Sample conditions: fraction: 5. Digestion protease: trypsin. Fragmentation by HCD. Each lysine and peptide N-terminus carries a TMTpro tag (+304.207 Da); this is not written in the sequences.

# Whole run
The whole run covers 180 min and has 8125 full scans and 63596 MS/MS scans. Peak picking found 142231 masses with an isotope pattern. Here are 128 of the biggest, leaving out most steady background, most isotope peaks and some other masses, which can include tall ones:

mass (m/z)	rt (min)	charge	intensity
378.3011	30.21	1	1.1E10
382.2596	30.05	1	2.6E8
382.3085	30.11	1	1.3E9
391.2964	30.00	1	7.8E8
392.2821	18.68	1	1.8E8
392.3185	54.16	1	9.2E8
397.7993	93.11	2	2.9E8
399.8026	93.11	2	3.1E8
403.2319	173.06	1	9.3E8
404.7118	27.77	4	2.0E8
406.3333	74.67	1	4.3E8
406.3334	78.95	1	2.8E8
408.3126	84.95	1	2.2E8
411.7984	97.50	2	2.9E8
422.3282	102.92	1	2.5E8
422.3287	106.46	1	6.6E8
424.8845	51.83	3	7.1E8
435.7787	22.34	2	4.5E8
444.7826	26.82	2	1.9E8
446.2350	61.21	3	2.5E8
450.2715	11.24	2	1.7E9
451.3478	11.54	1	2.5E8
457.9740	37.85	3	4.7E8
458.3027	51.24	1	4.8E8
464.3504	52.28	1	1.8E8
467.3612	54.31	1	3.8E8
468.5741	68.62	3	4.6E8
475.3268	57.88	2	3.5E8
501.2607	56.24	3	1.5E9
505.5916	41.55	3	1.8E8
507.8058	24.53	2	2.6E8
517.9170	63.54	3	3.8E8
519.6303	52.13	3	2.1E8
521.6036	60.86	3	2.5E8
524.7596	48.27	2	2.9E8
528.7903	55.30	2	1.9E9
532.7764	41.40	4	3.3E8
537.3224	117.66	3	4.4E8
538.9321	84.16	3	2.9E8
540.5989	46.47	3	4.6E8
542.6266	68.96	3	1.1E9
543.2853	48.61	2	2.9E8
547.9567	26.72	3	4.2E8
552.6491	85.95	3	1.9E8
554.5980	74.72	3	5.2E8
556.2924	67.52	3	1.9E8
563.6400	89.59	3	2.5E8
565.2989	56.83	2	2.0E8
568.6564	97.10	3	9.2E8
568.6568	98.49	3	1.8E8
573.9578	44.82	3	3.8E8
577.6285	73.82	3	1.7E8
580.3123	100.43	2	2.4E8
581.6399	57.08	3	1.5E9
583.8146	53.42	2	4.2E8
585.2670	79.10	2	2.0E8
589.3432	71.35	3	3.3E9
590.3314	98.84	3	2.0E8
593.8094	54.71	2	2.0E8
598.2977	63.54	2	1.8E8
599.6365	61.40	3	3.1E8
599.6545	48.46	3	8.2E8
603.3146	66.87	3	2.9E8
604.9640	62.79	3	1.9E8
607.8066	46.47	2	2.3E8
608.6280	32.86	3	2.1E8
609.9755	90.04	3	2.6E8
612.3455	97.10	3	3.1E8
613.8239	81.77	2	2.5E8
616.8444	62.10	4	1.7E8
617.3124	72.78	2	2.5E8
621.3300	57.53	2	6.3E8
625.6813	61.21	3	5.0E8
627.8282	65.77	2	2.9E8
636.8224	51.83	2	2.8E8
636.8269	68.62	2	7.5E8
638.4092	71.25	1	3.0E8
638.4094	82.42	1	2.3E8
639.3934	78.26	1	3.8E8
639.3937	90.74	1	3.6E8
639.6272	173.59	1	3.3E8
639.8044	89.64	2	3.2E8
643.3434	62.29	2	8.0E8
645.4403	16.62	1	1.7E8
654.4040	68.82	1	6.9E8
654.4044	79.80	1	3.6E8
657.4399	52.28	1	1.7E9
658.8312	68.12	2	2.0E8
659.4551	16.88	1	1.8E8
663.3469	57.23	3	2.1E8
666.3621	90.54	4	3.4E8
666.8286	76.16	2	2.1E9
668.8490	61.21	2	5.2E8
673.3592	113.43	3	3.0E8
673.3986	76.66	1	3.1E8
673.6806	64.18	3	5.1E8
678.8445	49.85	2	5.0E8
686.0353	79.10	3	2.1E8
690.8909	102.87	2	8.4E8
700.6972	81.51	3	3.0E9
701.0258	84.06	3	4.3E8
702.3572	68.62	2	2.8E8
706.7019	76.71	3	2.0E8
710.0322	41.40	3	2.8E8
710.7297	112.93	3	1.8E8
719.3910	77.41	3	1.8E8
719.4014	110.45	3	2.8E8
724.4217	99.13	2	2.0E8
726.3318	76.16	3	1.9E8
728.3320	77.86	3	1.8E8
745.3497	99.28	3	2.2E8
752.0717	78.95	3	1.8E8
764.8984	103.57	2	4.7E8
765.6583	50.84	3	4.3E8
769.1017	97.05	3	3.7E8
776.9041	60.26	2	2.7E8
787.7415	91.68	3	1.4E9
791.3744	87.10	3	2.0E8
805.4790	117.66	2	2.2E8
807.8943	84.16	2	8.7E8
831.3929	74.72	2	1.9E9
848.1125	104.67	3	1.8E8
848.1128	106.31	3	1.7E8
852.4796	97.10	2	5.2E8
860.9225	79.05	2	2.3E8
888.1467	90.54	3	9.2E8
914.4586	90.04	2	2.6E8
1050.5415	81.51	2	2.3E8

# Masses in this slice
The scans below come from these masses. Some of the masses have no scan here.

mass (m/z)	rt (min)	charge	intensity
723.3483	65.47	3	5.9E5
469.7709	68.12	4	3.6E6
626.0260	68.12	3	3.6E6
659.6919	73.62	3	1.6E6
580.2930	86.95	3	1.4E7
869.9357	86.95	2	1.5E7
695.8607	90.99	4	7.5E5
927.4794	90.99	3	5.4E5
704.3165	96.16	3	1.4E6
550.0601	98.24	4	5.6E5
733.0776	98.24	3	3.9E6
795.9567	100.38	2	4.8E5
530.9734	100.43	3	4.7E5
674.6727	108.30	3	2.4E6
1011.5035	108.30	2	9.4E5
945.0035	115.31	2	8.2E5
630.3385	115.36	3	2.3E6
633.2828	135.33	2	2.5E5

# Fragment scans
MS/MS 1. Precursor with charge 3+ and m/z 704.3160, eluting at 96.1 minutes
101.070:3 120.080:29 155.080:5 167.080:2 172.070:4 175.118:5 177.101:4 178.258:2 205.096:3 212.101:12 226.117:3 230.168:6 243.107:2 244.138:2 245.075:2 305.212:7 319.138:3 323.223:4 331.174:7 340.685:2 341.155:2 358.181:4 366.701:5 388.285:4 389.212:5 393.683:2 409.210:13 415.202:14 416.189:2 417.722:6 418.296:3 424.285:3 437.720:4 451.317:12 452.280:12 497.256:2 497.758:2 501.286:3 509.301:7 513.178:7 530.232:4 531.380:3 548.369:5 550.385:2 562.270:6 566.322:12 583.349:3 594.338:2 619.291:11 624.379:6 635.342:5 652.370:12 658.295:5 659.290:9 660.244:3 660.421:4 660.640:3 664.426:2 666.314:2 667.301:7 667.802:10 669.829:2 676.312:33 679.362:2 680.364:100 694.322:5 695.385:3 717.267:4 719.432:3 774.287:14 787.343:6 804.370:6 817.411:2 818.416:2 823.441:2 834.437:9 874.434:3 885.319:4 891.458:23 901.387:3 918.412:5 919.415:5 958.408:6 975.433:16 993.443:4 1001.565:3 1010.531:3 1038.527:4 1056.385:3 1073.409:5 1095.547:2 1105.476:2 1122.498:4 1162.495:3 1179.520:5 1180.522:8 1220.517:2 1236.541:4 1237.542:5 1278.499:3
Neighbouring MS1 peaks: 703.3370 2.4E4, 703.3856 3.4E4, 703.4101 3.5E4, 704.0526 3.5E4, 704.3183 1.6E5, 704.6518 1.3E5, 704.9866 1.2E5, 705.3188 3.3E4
Peptide: FGGNPGGFGNQGGFGNS[Phospho]R, 0.99
Fragment assignments:
101.07 → Imm-Q
120.08 → Imm-F
155.08 → int(PG)
172.07 → int(GN)
175.12 → y1
177.10 → int(GF-CO)
205.10 → int(GF)
212.10 → int(NP)
243.11 → int(NQ)
244.14 → y2-H3PO4
305.21 → tag ion
319.14 → int(FGN)
358.18 → y3-H3PO4
415.20 → y4-H3PO4
416.19 → int(PGGFG)
424.29 → a1
452.28 → b1
509.30 → b2
513.18 → y4
530.23 → int(PGGFGN)
562.27 → y5-H3PO4
566.32 → b3
619.29 → y6-H3PO4
652.37 → a4
660.24 → y5
667.30 → y14-H3PO4(2+)
667.80 → y14-H3PO4(2+) M+1
676.31 → y7-H3PO4
680.36 → b4
717.27 → y6
774.29 → y7
804.37 → y8-H3PO4
817.41 → b6-NH3
834.44 → b6
874.43 → b7-NH3
885.32 → y8-NH3
891.46 → b7
918.41 → y9-H3PO4
919.42 → y9-H3PO4 M+1
975.43 → y10-H3PO4
1010.53 → a8
1038.53 → b8
1056.39 → y10-NH3
1073.41 → y10
1095.55 → b9
1122.50 → y11-H3PO4
1179.52 → y12-H3PO4
1180.52 → y12-H3PO4 M+1
1236.54 → y13-H3PO4
1237.54 → y13-H3PO4 M+1

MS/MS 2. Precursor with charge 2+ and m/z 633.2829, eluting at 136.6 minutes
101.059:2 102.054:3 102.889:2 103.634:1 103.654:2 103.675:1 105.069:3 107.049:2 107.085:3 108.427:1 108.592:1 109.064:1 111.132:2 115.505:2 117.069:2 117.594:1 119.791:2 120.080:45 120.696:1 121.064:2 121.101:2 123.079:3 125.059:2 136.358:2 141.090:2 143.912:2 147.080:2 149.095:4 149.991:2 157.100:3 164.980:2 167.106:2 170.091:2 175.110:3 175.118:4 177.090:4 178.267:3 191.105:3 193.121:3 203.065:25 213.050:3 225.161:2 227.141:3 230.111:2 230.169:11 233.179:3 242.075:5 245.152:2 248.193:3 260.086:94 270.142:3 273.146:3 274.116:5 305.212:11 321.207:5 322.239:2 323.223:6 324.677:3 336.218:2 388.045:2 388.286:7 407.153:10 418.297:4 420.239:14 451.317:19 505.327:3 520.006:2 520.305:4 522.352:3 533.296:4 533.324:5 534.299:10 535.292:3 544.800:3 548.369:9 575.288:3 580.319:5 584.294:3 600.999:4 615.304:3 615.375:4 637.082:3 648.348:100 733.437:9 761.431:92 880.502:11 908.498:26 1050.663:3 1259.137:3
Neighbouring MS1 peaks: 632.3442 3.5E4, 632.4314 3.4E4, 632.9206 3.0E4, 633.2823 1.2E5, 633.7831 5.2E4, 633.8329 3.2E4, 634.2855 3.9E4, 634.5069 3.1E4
Peptide: DIDLFGS[Phospho]D, 0.99
Fragment assignments:
120.08 → Imm-F
203.07 → y2-H3PO4
260.09 → y3-H3PO4
305.21 → tag ion
407.15 → y4-H3PO4
420.24 → b1
505.33 → a2
533.32 → b2
584.29 → prec-H3PO4(2+)
648.35 → b3
733.44 → a4
761.43 → b4
880.50 → a5
908.50 → b5

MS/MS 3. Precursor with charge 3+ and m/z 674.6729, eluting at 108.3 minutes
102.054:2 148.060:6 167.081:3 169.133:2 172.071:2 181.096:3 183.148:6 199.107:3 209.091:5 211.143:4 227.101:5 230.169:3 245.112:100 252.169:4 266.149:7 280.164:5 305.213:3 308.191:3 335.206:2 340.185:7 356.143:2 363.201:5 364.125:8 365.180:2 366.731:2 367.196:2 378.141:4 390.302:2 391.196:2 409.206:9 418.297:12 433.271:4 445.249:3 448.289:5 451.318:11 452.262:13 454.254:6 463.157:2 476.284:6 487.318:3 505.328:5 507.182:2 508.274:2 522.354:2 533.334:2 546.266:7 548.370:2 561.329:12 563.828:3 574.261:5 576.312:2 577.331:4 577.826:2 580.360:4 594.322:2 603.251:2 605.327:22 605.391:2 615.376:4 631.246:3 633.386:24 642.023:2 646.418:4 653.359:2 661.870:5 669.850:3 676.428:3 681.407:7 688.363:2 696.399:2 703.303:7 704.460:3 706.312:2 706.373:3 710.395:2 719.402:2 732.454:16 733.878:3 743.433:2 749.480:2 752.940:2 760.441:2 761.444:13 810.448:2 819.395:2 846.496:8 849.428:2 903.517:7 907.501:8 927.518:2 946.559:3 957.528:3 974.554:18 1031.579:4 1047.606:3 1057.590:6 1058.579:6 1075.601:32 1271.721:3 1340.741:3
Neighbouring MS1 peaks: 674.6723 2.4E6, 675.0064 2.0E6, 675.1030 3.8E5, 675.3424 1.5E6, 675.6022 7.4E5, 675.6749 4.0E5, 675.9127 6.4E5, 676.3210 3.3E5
Peptide: LSQVNGATPVS[Phospho]PIEPE, 0.99
Fragment assignments:
102.05 → Imm-E
148.06 → y1
172.07 → int(NG)
181.10 → int(TP-H2O)
183.15 → int(PI-CO)
199.11 → int(TP)
211.14 → int(PI)
227.10 → y2-H2O
245.11 → y2
305.21 → tag ion
340.19 → int(PIE)
356.14 → y3-H2O
364.13 → int(PVS[Phospho])
378.14 → int(S[Phospho]PI)
390.30 → a1
418.30 → b1
487.32 → b2-H2O
505.33 → b2
507.18 → int(S[Phospho]PIE)
574.26 → int(PVS[Phospho]PI)
605.39 → a3
615.38 → b3-H2O
633.39 → b3
703.30 → int(PVS[Phospho]PIE)
704.46 → a4
732.45 → b4
846.50 → b5
849.43 → y8-H3PO4
903.52 → b6
946.56 → a7
957.53 → b7-NH3
974.55 → b7
1047.61 → a8
1057.59 → b8-H2O
1058.58 → b8-NH3
1075.60 → b8
1271.72 → b10
1340.74 → b11-H3PO4

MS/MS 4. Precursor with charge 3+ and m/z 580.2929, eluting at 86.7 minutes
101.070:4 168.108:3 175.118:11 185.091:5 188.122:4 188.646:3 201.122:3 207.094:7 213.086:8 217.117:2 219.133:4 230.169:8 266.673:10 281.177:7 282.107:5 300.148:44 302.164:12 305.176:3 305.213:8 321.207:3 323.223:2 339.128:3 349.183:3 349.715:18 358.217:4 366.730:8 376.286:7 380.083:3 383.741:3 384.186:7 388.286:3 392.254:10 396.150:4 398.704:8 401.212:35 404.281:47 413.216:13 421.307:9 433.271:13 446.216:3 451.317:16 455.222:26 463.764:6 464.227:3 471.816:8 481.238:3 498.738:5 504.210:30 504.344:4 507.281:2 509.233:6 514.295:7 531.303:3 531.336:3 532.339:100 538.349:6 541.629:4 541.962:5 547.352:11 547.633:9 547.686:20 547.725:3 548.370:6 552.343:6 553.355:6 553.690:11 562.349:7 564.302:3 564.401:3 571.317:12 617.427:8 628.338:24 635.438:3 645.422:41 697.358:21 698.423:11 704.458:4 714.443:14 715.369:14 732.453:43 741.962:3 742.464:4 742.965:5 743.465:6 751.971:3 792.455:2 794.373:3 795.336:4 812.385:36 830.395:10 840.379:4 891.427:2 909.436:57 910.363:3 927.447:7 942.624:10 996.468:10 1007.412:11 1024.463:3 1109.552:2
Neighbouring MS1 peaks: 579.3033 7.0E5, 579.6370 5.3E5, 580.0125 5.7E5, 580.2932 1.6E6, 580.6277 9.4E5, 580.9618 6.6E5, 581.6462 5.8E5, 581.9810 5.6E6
Peptide: VQISPDS[Phospho]GGLPER, 0.98
Fragment assignments:
101.07 → Imm-Q
175.12 → y1
185.09 → int(SP)
201.12 → int(IS)
213.09 → int(PD)
305.21 → tag ion
349.18 → y7-H3PO4(2+)
376.29 → a1
380.08 → int(PDS[Phospho])
384.19 → y3-NH3
401.21 → y3
404.28 → b1
455.22 → y9-H3PO4(2+)
498.74 → y10-H3PO4(2+)
504.21 → y9(2+)
504.34 → a2
514.30 → y4
532.34 → b2
547.63 → prec-H3PO4(3+)
547.73 → y10(2+)
571.32 → y5
617.43 → a3
628.34 → y6
645.42 → b3
697.36 → y7-H3PO4
704.46 → a4
714.44 → b4-H2O
732.45 → b4
795.34 → y7
812.39 → y8-H3PO4
909.44 → y9-H3PO4
910.36 → y8
996.47 → y10-H3PO4
1007.41 → y9
1109.55 → y11-H3PO4

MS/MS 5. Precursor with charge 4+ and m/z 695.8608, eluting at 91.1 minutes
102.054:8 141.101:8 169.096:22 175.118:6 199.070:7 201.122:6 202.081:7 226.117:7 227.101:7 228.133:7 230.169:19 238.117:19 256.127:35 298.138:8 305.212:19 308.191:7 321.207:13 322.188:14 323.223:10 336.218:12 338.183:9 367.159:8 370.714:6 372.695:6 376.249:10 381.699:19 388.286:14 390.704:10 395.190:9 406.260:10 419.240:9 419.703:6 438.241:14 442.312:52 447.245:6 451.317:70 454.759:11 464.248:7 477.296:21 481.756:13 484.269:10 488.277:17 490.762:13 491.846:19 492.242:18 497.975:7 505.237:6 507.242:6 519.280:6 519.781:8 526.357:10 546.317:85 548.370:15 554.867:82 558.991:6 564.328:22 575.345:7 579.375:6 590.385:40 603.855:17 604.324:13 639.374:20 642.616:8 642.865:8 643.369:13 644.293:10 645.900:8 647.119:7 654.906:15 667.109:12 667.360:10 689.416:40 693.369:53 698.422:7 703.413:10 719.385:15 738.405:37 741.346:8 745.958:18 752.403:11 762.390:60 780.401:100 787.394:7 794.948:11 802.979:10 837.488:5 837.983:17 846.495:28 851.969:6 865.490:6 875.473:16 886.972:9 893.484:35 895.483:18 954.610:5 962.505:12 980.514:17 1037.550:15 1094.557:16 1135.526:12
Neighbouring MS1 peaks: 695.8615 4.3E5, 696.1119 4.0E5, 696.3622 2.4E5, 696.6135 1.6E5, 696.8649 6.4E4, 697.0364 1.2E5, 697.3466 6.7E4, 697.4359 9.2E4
Peptide: TASESISNLS[Phospho]EAGS[Phospho]VKK, 0.99
Fragment assignments:
102.05 → Imm-E
201.12 → int(SI)
202.08 → int(SN)
228.13 → int(NL)
305.21 → tag ion
406.26 → b1
442.31 → y2(2+)
451.32 → y1
477.30 → b2
491.85 → y3(2+)
526.36 → y4-H3PO4(2+)
546.32 → b3-H2O
554.87 → y5-H3PO4(2+)
564.33 → b3
575.35 → y4(2+)
590.39 → y6-H3PO4(2+)
603.86 → y5(2+)
639.37 → y6(2+)
654.91 → y7-H3PO4(2+)
693.37 → b4
738.41 → y8-H3PO4(2+)
752.40 → a5
762.39 → b5-H2O
780.40 → b5
787.39 → y8(2+)
794.95 → y9-H3PO4(2+)
851.97 → y10-H3PO4(2+)
865.49 → a6
875.47 → b6-H2O
893.48 → b6
895.48 → y11-H3PO4(2+)
962.51 → b7-H2O
980.51 → b7
1094.56 → b8

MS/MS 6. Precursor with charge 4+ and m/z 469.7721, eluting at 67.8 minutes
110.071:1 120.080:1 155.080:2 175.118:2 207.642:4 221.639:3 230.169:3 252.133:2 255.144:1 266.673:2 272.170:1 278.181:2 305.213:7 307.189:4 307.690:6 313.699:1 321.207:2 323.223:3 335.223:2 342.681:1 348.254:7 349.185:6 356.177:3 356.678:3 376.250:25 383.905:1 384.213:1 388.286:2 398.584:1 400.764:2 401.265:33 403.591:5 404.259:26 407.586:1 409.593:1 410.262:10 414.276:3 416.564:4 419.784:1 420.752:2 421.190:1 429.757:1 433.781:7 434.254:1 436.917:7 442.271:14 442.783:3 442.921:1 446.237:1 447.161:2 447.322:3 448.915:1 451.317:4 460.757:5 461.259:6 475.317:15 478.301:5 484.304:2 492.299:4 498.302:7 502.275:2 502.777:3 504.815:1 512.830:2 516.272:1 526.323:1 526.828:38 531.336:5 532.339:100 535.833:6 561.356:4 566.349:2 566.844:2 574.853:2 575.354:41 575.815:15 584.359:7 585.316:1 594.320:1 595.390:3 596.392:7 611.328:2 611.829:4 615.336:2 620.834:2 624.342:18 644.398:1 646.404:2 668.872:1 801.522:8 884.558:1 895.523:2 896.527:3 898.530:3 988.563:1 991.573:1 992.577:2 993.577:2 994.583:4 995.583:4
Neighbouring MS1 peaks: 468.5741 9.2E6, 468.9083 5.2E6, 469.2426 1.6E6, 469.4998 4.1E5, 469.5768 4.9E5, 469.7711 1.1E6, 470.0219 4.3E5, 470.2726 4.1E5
Peptide: AVGPPPAT[Phospho]PPRK, 0.99
Fragment assignments:
155.08 → int(GP)
252.13 → int(GPP)
305.21 → tag ion
348.25 → a1
349.19 → int(GPPP)
376.25 → b1
384.21 → y7(3+)
401.27 → y4(2+)
416.56 → y8(3+)
442.78 → y5-H3PO4(2+)
447.16 → int(PPAT[Phospho])
447.32 → a2
448.92 → y9(3+)
451.32 → y1
475.32 → b2
478.30 → y6-H3PO4(2+)
526.83 → y7-H3PO4(2+)
532.34 → b3
575.35 → y8-H3PO4(2+)
575.82 → y7(2+)
615.34 → y8-H2O(2+)
624.34 → y8(2+)
801.52 → y4
884.56 → y5-H3PO4

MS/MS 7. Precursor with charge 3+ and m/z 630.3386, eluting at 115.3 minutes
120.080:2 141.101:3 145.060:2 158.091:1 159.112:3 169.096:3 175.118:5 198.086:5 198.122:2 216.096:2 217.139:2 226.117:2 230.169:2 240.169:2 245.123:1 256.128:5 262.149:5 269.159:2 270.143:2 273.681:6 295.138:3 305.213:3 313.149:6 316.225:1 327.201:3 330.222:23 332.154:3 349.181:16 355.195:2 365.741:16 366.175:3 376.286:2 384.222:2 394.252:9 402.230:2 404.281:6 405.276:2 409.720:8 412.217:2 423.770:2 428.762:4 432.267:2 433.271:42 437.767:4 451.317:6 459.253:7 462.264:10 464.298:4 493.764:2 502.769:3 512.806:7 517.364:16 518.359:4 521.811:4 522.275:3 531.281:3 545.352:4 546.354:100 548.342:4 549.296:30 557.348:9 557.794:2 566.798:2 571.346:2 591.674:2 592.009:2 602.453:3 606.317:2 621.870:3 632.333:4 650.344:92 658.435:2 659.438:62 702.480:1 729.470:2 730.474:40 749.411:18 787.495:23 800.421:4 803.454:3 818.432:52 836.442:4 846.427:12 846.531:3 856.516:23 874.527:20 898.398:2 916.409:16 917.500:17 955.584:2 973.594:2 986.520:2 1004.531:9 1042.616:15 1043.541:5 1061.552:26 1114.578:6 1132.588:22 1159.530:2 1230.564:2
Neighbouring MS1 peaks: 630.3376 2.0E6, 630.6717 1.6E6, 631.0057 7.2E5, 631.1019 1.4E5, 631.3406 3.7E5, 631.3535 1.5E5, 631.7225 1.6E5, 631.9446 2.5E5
Peptide: QLLAGSVS[Phospho]VTSLSSR, 0.99
Fragment assignments:
145.06 → int(GS)
158.09 → y1-NH3
175.12 → y1
198.09 → int(AGS-H2O)
216.10 → int(AGS)
245.12 → y2-NH3
262.15 → y2
305.21 → tag ion
332.15 → y3-NH3
349.18 → y3
405.28 → a1
409.72 → y8-H3PO4(2+)
433.27 → b1
459.25 → y9-H3PO4(2+)
462.26 → y4
502.77 → y10-H3PO4(2+)
518.36 → a2
531.28 → y5-H2O
546.35 → b2
549.30 → y5
566.80 → y12-H3PO4(2+)
632.33 → y6-H2O
650.34 → y6
659.44 → b3
702.48 → a4
730.47 → b4
749.41 → y7
787.50 → b5
818.43 → y8-H3PO4
846.53 → a6
856.52 → b6-H2O
874.53 → b6
898.40 → y8-H2O
916.41 → y8
917.50 → y9-H3PO4
955.58 → b7-H2O
973.59 → b7
1004.53 → y10-H3PO4
1042.62 → b8-H3PO4
1061.55 → y11-H3PO4
1132.59 → y12-H3PO4
1159.53 → y11
1230.56 → y12

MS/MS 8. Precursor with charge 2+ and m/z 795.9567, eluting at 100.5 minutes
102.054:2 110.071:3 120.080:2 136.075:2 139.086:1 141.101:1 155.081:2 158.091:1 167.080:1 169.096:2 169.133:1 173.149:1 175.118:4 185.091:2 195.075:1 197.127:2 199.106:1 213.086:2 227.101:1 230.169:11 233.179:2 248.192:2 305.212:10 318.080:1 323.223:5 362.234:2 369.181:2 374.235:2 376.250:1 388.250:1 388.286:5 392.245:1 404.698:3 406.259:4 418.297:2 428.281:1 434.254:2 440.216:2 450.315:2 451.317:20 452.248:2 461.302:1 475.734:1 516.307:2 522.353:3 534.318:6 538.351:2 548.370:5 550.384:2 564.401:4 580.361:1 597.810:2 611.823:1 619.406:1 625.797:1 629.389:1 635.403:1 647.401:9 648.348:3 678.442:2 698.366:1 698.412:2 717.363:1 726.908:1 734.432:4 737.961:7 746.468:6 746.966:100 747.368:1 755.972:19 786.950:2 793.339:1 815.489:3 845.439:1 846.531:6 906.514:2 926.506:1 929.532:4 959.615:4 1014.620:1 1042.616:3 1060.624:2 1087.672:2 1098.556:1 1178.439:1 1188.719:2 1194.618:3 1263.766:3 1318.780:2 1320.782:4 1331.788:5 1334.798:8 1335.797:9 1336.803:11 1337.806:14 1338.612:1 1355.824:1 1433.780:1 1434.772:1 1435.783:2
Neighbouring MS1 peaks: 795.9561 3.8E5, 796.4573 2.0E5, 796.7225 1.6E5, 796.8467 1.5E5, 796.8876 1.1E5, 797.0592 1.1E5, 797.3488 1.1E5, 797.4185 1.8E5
Peptide: TQLVS[Phospho]NLK, 0.99
Fragment assignments:
305.21 → tag ion
374.24 → y4-H3PO4(2+)
406.26 → b1
451.32 → y1
516.31 → b2-H2O
534.32 → b2
564.40 → y2
619.41 → a3
629.39 → b3-H2O
647.40 → b3
678.44 → y3
746.47 → b4
746.97 → prec-H3PO4(2+)
786.95 → prec-H2O(2+)
815.49 → b5-H3PO4
845.44 → y4
846.53 → y5-H3PO4
926.51 → y5-H2O
929.53 → b6-H3PO4
959.62 → y6-H3PO4
1042.62 → b7-H3PO4
1087.67 → y7-H3PO4

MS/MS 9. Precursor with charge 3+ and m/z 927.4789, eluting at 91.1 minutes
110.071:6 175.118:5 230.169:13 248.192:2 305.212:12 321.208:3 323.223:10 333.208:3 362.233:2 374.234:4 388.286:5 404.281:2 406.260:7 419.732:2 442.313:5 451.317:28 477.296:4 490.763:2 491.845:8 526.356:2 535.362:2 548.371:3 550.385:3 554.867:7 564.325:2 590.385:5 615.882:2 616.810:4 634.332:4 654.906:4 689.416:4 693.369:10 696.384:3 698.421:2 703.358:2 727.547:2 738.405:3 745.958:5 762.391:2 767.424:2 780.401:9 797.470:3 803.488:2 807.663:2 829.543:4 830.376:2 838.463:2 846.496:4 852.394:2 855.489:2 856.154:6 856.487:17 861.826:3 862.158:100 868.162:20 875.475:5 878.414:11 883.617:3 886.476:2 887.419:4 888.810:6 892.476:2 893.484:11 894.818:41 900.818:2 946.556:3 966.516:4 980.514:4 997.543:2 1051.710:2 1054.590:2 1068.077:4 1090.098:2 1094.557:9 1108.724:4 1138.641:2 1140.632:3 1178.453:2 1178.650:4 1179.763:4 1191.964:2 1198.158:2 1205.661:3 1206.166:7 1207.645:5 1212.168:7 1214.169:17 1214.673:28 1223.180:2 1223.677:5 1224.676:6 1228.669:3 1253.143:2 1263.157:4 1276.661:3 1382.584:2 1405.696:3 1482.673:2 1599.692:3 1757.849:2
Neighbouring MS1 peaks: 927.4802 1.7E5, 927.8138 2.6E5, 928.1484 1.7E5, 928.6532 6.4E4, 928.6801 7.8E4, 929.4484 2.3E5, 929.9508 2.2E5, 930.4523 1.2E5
Same neutral mass as scan 5, at another charge and at about the same time. The peaks in common include that scan's b4, b5, b6, b7, b8, y1, y2(2+) and y3(2+).
Peptide: TASESISNLS[Phospho]EAGS[Phospho]VKK, 0.99
Fragment assignments:
305.21 → tag ion
406.26 → b1
442.31 → y2(2+)
451.32 → y1
477.30 → b2
491.85 → y3(2+)
526.36 → y4-H3PO4(2+)
554.87 → y5-H3PO4(2+)
564.33 → b3
590.39 → y6-H3PO4(2+)
654.91 → y7-H3PO4(2+)
693.37 → b4
738.41 → y8-H3PO4(2+)
762.39 → b5-H2O
780.40 → b5
875.48 → b6-H2O
883.62 → y2
893.48 → b6
894.82 → prec-H3PO4(3+)
980.51 → b7
1051.71 → y4-H3PO4
1094.56 → b8
1108.72 → y5-H3PO4
1179.76 → y6-H3PO4
1207.65 → b9
1276.66 → b10-H3PO4
1405.70 → b11-H3PO4

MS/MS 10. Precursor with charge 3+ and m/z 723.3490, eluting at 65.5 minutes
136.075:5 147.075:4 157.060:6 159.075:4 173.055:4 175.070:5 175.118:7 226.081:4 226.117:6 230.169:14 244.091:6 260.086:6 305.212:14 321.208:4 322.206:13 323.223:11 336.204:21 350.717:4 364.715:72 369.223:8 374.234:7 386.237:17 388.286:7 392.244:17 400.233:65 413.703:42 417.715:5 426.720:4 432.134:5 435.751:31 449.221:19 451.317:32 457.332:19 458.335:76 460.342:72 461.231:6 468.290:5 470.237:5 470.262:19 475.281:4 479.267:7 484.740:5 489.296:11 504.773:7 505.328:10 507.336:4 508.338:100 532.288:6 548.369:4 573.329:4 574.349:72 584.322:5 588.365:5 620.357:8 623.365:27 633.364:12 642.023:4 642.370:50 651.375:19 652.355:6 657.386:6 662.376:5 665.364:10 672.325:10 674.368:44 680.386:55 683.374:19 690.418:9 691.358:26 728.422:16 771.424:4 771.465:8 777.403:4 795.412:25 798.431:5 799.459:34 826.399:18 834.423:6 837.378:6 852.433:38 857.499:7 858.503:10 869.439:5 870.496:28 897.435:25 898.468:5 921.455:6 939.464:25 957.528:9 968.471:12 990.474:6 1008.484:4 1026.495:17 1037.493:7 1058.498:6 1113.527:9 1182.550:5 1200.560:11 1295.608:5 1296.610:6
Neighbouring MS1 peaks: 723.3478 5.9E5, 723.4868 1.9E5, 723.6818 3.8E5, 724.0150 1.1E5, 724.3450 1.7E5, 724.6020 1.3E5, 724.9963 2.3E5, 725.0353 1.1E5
Peptide: SLS[Phospho]PGAASSSSGDGDGK, 0.99
Fragment assignments:
147.08 → int(SS-CO)
157.06 → int(SS-H2O)
159.08 → int(AS)
173.06 → int(GD)
175.07 → int(SS)
226.12 → int(PGA)
260.09 → int(SGD)
305.21 → tag ion
392.24 → b1
417.72 → y6-H2O(2+)
426.72 → y6(2+)
451.32 → y1
461.23 → y7-H2O(2+)
470.24 → y7(2+)
505.33 → b2
508.34 → y2
574.35 → b3-H3PO4
623.37 → y3
662.38 → y4-H2O
672.33 → b3
680.39 → y4
728.42 → b5-H3PO4
777.40 → y5-H2O
795.41 → y5
799.46 → b6-H3PO4
826.40 → b5
834.42 → y6-H2O
852.43 → y6
869.44 → a6
870.50 → b7-H3PO4
897.44 → b6
921.46 → y7-H2O
939.46 → y7
957.53 → b8-H3PO4
968.47 → b7
1008.48 → y8-H2O
1026.50 → y8
1037.49 → b8-H2O
1113.53 → y9
1182.55 → y10-H2O
1200.56 → y10

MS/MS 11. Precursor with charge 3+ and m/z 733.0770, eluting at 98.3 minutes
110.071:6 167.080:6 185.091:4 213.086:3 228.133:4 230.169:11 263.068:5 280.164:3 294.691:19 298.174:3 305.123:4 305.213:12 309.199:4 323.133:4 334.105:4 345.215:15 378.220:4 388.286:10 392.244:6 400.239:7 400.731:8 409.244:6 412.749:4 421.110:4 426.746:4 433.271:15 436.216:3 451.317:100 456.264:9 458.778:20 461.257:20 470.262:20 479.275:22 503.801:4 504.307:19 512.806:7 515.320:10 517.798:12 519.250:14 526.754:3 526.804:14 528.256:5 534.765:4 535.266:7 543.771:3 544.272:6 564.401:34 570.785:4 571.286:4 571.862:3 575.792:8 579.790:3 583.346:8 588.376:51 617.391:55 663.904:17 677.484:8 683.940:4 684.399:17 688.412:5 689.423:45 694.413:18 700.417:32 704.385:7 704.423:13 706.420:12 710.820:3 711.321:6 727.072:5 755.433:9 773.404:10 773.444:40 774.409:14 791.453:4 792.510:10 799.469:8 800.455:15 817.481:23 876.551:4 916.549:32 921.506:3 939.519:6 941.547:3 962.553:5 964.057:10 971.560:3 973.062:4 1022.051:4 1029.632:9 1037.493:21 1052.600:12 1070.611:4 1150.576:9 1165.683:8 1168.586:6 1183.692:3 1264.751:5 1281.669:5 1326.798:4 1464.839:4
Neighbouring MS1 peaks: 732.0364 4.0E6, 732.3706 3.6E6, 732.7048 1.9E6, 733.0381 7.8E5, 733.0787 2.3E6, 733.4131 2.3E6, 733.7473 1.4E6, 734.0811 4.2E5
Peptide: QALSS[Phospho]PSLIVQTHK, 0.99
Fragment assignments:
110.07 → Imm-H
167.08 → int(PS-H2O)
185.09 → int(PS)
228.13 → int(VQ)
280.16 → int(PSL-H2O)
294.69 → y2(2+)
298.17 → int(PSL)
305.21 → tag ion
345.22 → y3(2+)
400.24 → y4-H2O(2+)
400.73 → y4-NH3(2+)
409.24 → y4(2+)
433.27 → b1
451.32 → y1
458.78 → y5(2+)
504.31 → b2
515.32 → y6(2+)
571.86 → y7(2+)
588.38 → y2
617.39 → b3
663.90 → y9(2+)
689.42 → y3
700.42 → prec-H3PO4(3+)
704.42 → b4
727.07 → prec-H2O(3+)
773.44 → b5-H3PO4
799.47 → y4-H2O
800.46 → y4-NH3
817.48 → y4
916.55 → y5
1029.63 → y6
1037.49 → b7-H2O
1070.61 → b8-H3PO4
1150.58 → b8-H2O
1168.59 → b8
1183.69 → b9-H3PO4
1281.67 → b9
1326.80 → y9

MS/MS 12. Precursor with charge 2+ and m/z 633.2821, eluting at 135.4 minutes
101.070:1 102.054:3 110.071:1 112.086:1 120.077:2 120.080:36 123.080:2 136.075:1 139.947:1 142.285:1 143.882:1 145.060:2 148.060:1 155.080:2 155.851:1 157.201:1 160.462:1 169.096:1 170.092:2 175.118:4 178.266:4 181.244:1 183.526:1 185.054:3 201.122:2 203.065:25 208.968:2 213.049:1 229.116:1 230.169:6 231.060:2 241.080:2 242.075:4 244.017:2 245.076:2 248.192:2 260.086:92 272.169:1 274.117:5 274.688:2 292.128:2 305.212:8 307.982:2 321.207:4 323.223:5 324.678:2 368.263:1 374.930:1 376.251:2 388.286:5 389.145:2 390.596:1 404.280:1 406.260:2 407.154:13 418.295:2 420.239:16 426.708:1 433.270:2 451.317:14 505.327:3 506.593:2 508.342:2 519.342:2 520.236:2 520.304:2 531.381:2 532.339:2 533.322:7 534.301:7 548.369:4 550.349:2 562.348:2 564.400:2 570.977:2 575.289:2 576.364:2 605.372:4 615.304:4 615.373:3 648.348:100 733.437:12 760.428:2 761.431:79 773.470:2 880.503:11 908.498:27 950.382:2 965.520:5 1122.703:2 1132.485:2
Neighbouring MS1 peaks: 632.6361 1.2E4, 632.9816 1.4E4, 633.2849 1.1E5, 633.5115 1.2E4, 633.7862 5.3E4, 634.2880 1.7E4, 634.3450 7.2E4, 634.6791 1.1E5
Same precursor as scan 2. The peaks in common include scan 2's b1, b2, b3, b4 and b5.
Peptide: DIDLFGS[Phospho]D, 0.98
Fragment assignments:
120.08 → Imm-F
201.12 → int(ID-CO)
203.07 → y2-H3PO4
229.12 → int(ID)
260.09 → y3-H3PO4
305.21 → tag ion
407.15 → y4-H3PO4
420.24 → b1
505.33 → a2
520.24 → y5-H3PO4
533.32 → b2
648.35 → b3
733.44 → a4
761.43 → b4
880.50 → a5
908.50 → b5
965.52 → b6

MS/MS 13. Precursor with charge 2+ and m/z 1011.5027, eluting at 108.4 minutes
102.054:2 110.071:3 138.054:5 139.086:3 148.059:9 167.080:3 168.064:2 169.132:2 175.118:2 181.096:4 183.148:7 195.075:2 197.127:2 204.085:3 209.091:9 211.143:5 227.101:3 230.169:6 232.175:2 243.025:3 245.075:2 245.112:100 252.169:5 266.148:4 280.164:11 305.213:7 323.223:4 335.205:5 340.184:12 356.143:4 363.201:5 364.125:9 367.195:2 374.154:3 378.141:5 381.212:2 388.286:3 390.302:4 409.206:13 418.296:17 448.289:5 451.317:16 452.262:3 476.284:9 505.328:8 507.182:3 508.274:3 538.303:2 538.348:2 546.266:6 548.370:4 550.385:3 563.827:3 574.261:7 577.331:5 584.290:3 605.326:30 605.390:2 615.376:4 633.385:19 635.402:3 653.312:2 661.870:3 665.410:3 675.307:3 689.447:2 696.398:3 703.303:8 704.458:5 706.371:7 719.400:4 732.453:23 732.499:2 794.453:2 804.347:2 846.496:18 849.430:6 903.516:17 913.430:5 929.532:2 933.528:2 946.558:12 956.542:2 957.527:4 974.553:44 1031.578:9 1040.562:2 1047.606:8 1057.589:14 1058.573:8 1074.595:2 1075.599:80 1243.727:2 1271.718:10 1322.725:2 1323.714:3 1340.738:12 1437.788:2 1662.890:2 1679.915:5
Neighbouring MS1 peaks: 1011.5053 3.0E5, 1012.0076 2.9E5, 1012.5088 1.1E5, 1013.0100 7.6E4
The same neutral mass as scan 3, at another charge and at about the same time. The peaks in common include scan 3's b4, b5, b6, b7, b8, b10, y1 and y2.
Peptide: LSQVNGATPVS[Phospho]PIEPE, 0.99
Fragment assignments:
102.05 → Imm-E
148.06 → y1
169.13 → int(PV-CO)
183.15 → int(PI-CO)
197.13 → int(PV)
211.14 → int(PI)
227.10 → y2-H2O
245.11 → y2
305.21 → tag ion
340.18 → int(PIE)
356.14 → y3-H2O
364.13 → int(PVS[Phospho])
374.15 → y3
378.14 → int(S[Phospho]PI)
390.30 → a1
418.30 → b1
505.33 → b2
507.18 → int(S[Phospho]PIE)
574.26 → int(PVS[Phospho]PI)
584.29 → y5
605.39 → a3
615.38 → b3-H2O
633.39 → b3
653.31 → y6-H3PO4
703.30 → int(PVS[Phospho]PIE)
704.46 → a4
732.45 → b4
846.50 → b5
849.43 → y8-H3PO4
903.52 → b6
946.56 → a7
956.54 → b7-H2O
957.53 → b7-NH3
974.55 → b7
1047.61 → a8
1057.59 → b8-H2O
1058.57 → b8-NH3
1075.60 → b8
1243.73 → a10
1271.72 → b10
1340.74 → b11-H3PO4
1437.79 → b12-H3PO4
1679.92 → b14-H3PO4

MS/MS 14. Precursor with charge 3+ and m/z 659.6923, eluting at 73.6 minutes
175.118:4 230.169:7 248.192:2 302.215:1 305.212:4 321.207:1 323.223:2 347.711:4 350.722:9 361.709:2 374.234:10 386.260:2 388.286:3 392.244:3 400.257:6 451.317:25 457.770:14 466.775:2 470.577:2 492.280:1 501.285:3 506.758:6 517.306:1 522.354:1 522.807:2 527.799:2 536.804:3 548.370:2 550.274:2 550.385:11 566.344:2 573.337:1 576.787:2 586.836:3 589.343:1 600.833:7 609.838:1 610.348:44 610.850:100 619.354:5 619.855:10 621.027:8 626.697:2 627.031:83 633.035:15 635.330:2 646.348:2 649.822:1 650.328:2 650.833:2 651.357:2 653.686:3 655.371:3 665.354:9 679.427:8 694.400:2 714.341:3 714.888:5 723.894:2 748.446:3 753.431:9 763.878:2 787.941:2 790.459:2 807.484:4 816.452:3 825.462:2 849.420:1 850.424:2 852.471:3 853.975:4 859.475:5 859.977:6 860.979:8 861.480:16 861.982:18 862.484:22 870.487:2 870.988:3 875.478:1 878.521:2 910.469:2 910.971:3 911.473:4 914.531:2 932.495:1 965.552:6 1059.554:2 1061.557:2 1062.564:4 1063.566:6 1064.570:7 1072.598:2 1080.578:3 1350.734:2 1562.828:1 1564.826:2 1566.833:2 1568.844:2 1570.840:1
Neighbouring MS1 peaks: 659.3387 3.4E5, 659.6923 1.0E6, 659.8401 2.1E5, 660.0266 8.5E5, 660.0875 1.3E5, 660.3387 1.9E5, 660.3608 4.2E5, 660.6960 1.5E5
Peptide: RGLS[Phospho]VDSAQEVK, 0.95
Fragment assignments:
305.21 → tag ion
350.72 → b4-H3PO4(2+)
400.26 → b5-H3PO4(2+)
451.32 → y1
457.77 → b6-H3PO4(2+)
501.29 → b7-H3PO4(2+)
506.76 → b6(2+)
536.80 → b8-H3PO4(2+)
550.27 → b7(2+)
550.39 → y2
576.79 → b8-H2O(2+)
600.83 → b9-H3PO4(2+)
627.03 → prec-H3PO4(3+)
649.82 → b9(2+)
650.33 → b9(2+) M+1
650.83 → b9(2+) M+2
653.69 → prec-H2O(3+)
665.35 → b10-H3PO4(2+)
679.43 → y3
714.34 → b10(2+)
714.89 → b11-H3PO4(2+)
763.88 → b11(2+)
790.46 → y4-NH3
807.48 → y4
878.52 → y5
914.53 → b6-H3PO4
965.55 → y6
1062.56 → y7-H2O
1072.60 → b8-H3PO4
1080.58 → y7

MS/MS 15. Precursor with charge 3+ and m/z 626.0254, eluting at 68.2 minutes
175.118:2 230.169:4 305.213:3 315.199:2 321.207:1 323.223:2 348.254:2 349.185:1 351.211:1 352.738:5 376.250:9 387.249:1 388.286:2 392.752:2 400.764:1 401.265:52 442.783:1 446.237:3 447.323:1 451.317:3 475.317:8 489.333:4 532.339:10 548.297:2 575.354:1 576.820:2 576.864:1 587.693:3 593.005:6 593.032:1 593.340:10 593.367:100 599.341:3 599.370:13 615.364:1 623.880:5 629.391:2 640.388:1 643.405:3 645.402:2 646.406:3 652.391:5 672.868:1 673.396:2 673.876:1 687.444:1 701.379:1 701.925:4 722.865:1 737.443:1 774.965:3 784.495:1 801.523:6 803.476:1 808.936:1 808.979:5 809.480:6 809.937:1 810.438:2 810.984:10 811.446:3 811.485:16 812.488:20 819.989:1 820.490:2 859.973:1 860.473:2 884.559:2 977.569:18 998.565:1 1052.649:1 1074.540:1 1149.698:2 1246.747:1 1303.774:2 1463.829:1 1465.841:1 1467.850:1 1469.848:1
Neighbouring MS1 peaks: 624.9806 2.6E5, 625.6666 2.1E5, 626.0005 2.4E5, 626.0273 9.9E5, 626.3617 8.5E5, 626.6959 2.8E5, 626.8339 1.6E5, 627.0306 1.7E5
The same neutral mass as scan 6, in a different charge state and at about the same time. The peaks in common include scan 6's b1, b2, b3, y1, y4 and y4(2+).
Peptide: AVGPPPAT[Phospho]PPRK, 0.99
Fragment assignments:
305.21 → tag ion
348.25 → a1
349.19 → int(GPPP)
351.21 → int(PPR)
352.74 → y3(2+)
376.25 → b1
392.75 → y4-NH3(2+)
401.27 → y4(2+)
442.78 → y5-H3PO4(2+)
447.32 → a2
451.32 → y1
475.32 → b2
532.34 → b3
575.35 → y8-H3PO4(2+)
593.37 → prec-H3PO4(3+)
623.88 → y9-H3PO4(2+)
629.39 → b4
652.39 → y10-H3PO4(2+)
672.87 → y9(2+)
687.44 → y3-NH3
701.38 → y10(2+)
701.93 → y11-H3PO4(2+)
784.50 → y4-NH3
801.52 → y4
884.56 → y5-H3PO4
977.57 → b8-H3PO4
1052.65 → y7-H3PO4
1149.70 → y8-H3PO4
1246.75 → y9-H3PO4
1303.77 → y10-H3PO4

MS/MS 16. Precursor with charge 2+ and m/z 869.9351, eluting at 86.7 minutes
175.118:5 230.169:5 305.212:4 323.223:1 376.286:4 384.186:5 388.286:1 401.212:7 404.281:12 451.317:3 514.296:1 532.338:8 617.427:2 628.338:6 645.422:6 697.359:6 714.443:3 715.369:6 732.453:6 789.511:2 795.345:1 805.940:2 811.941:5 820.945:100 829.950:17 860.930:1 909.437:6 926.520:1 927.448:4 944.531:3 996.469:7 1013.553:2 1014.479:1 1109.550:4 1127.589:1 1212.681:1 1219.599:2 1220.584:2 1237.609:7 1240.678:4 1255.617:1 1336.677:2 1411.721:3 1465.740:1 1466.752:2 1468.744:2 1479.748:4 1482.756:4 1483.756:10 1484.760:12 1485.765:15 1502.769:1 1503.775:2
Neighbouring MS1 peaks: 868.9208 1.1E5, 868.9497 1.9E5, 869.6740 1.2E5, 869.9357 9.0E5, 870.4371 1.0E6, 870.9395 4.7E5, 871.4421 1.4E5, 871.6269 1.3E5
Same neutral mass as scan 4, at another charge and at about the same time. Recurring here: that scan's b1, b2, b3, b4, y1, y3, y4 and y6.
Peptide: VQISPDS[Phospho]GGLPER, 0.85; else VQIS[Phospho]PDSGGLPER, 0.10
The peaks do not settle the modification site.
Fragment assignments (top candidate):
175.12 → y1
305.21 → tag ion
376.29 → a1
384.19 → y3-NH3
401.21 → y3
404.28 → b1
514.30 → y4
532.34 → b2
617.43 → a3
628.34 → y6
645.42 → b3
697.36 → y7-H3PO4
714.44 → b4-H2O
732.45 → b4
820.95 → prec-H3PO4(2+)
860.93 → prec-H2O(2+)
909.44 → y9-H3PO4
926.52 → b6-H2O
944.53 → b6
996.47 → y10-H3PO4
1013.55 → b7-H3PO4
1109.55 → y11-H3PO4
1127.59 → b9-H3PO4
1237.61 → y12-H3PO4
1240.68 → b10-H3PO4

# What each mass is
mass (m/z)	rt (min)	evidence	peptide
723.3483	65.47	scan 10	SLS[Phospho]PGAASSSSGDGDGK
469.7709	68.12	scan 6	AVGPPPAT[Phospho]PPRK
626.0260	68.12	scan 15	AVGPPPAT[Phospho]PPRK
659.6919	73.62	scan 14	RGLS[Phospho]VDSAQEVK
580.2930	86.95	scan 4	VQISPDS[Phospho]GGLPER
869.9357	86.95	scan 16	VQISPDS[Phospho]GGLPER (site uncertain)
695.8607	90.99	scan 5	TASESISNLS[Phospho]EAGS[Phospho]VKK
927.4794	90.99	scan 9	TASESISNLS[Phospho]EAGS[Phospho]VKK
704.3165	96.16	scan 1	FGGNPGGFGNQGGFGNS[Phospho]R
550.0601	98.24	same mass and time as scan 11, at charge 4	QALSS[Phospho]PSLIVQTHK
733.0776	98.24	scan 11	QALSS[Phospho]PSLIVQTHK
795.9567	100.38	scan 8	TQLVS[Phospho]NLK
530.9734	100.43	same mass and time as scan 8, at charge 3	TQLVS[Phospho]NLK
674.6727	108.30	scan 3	LSQVNGATPVS[Phospho]PIEPE
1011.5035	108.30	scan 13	LSQVNGATPVS[Phospho]PIEPE
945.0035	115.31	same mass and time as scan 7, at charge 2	QLLAGSVS[Phospho]VTSLSSR
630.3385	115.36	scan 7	QLLAGSVS[Phospho]VTSLSSR
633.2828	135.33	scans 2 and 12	DIDLFGS[Phospho]D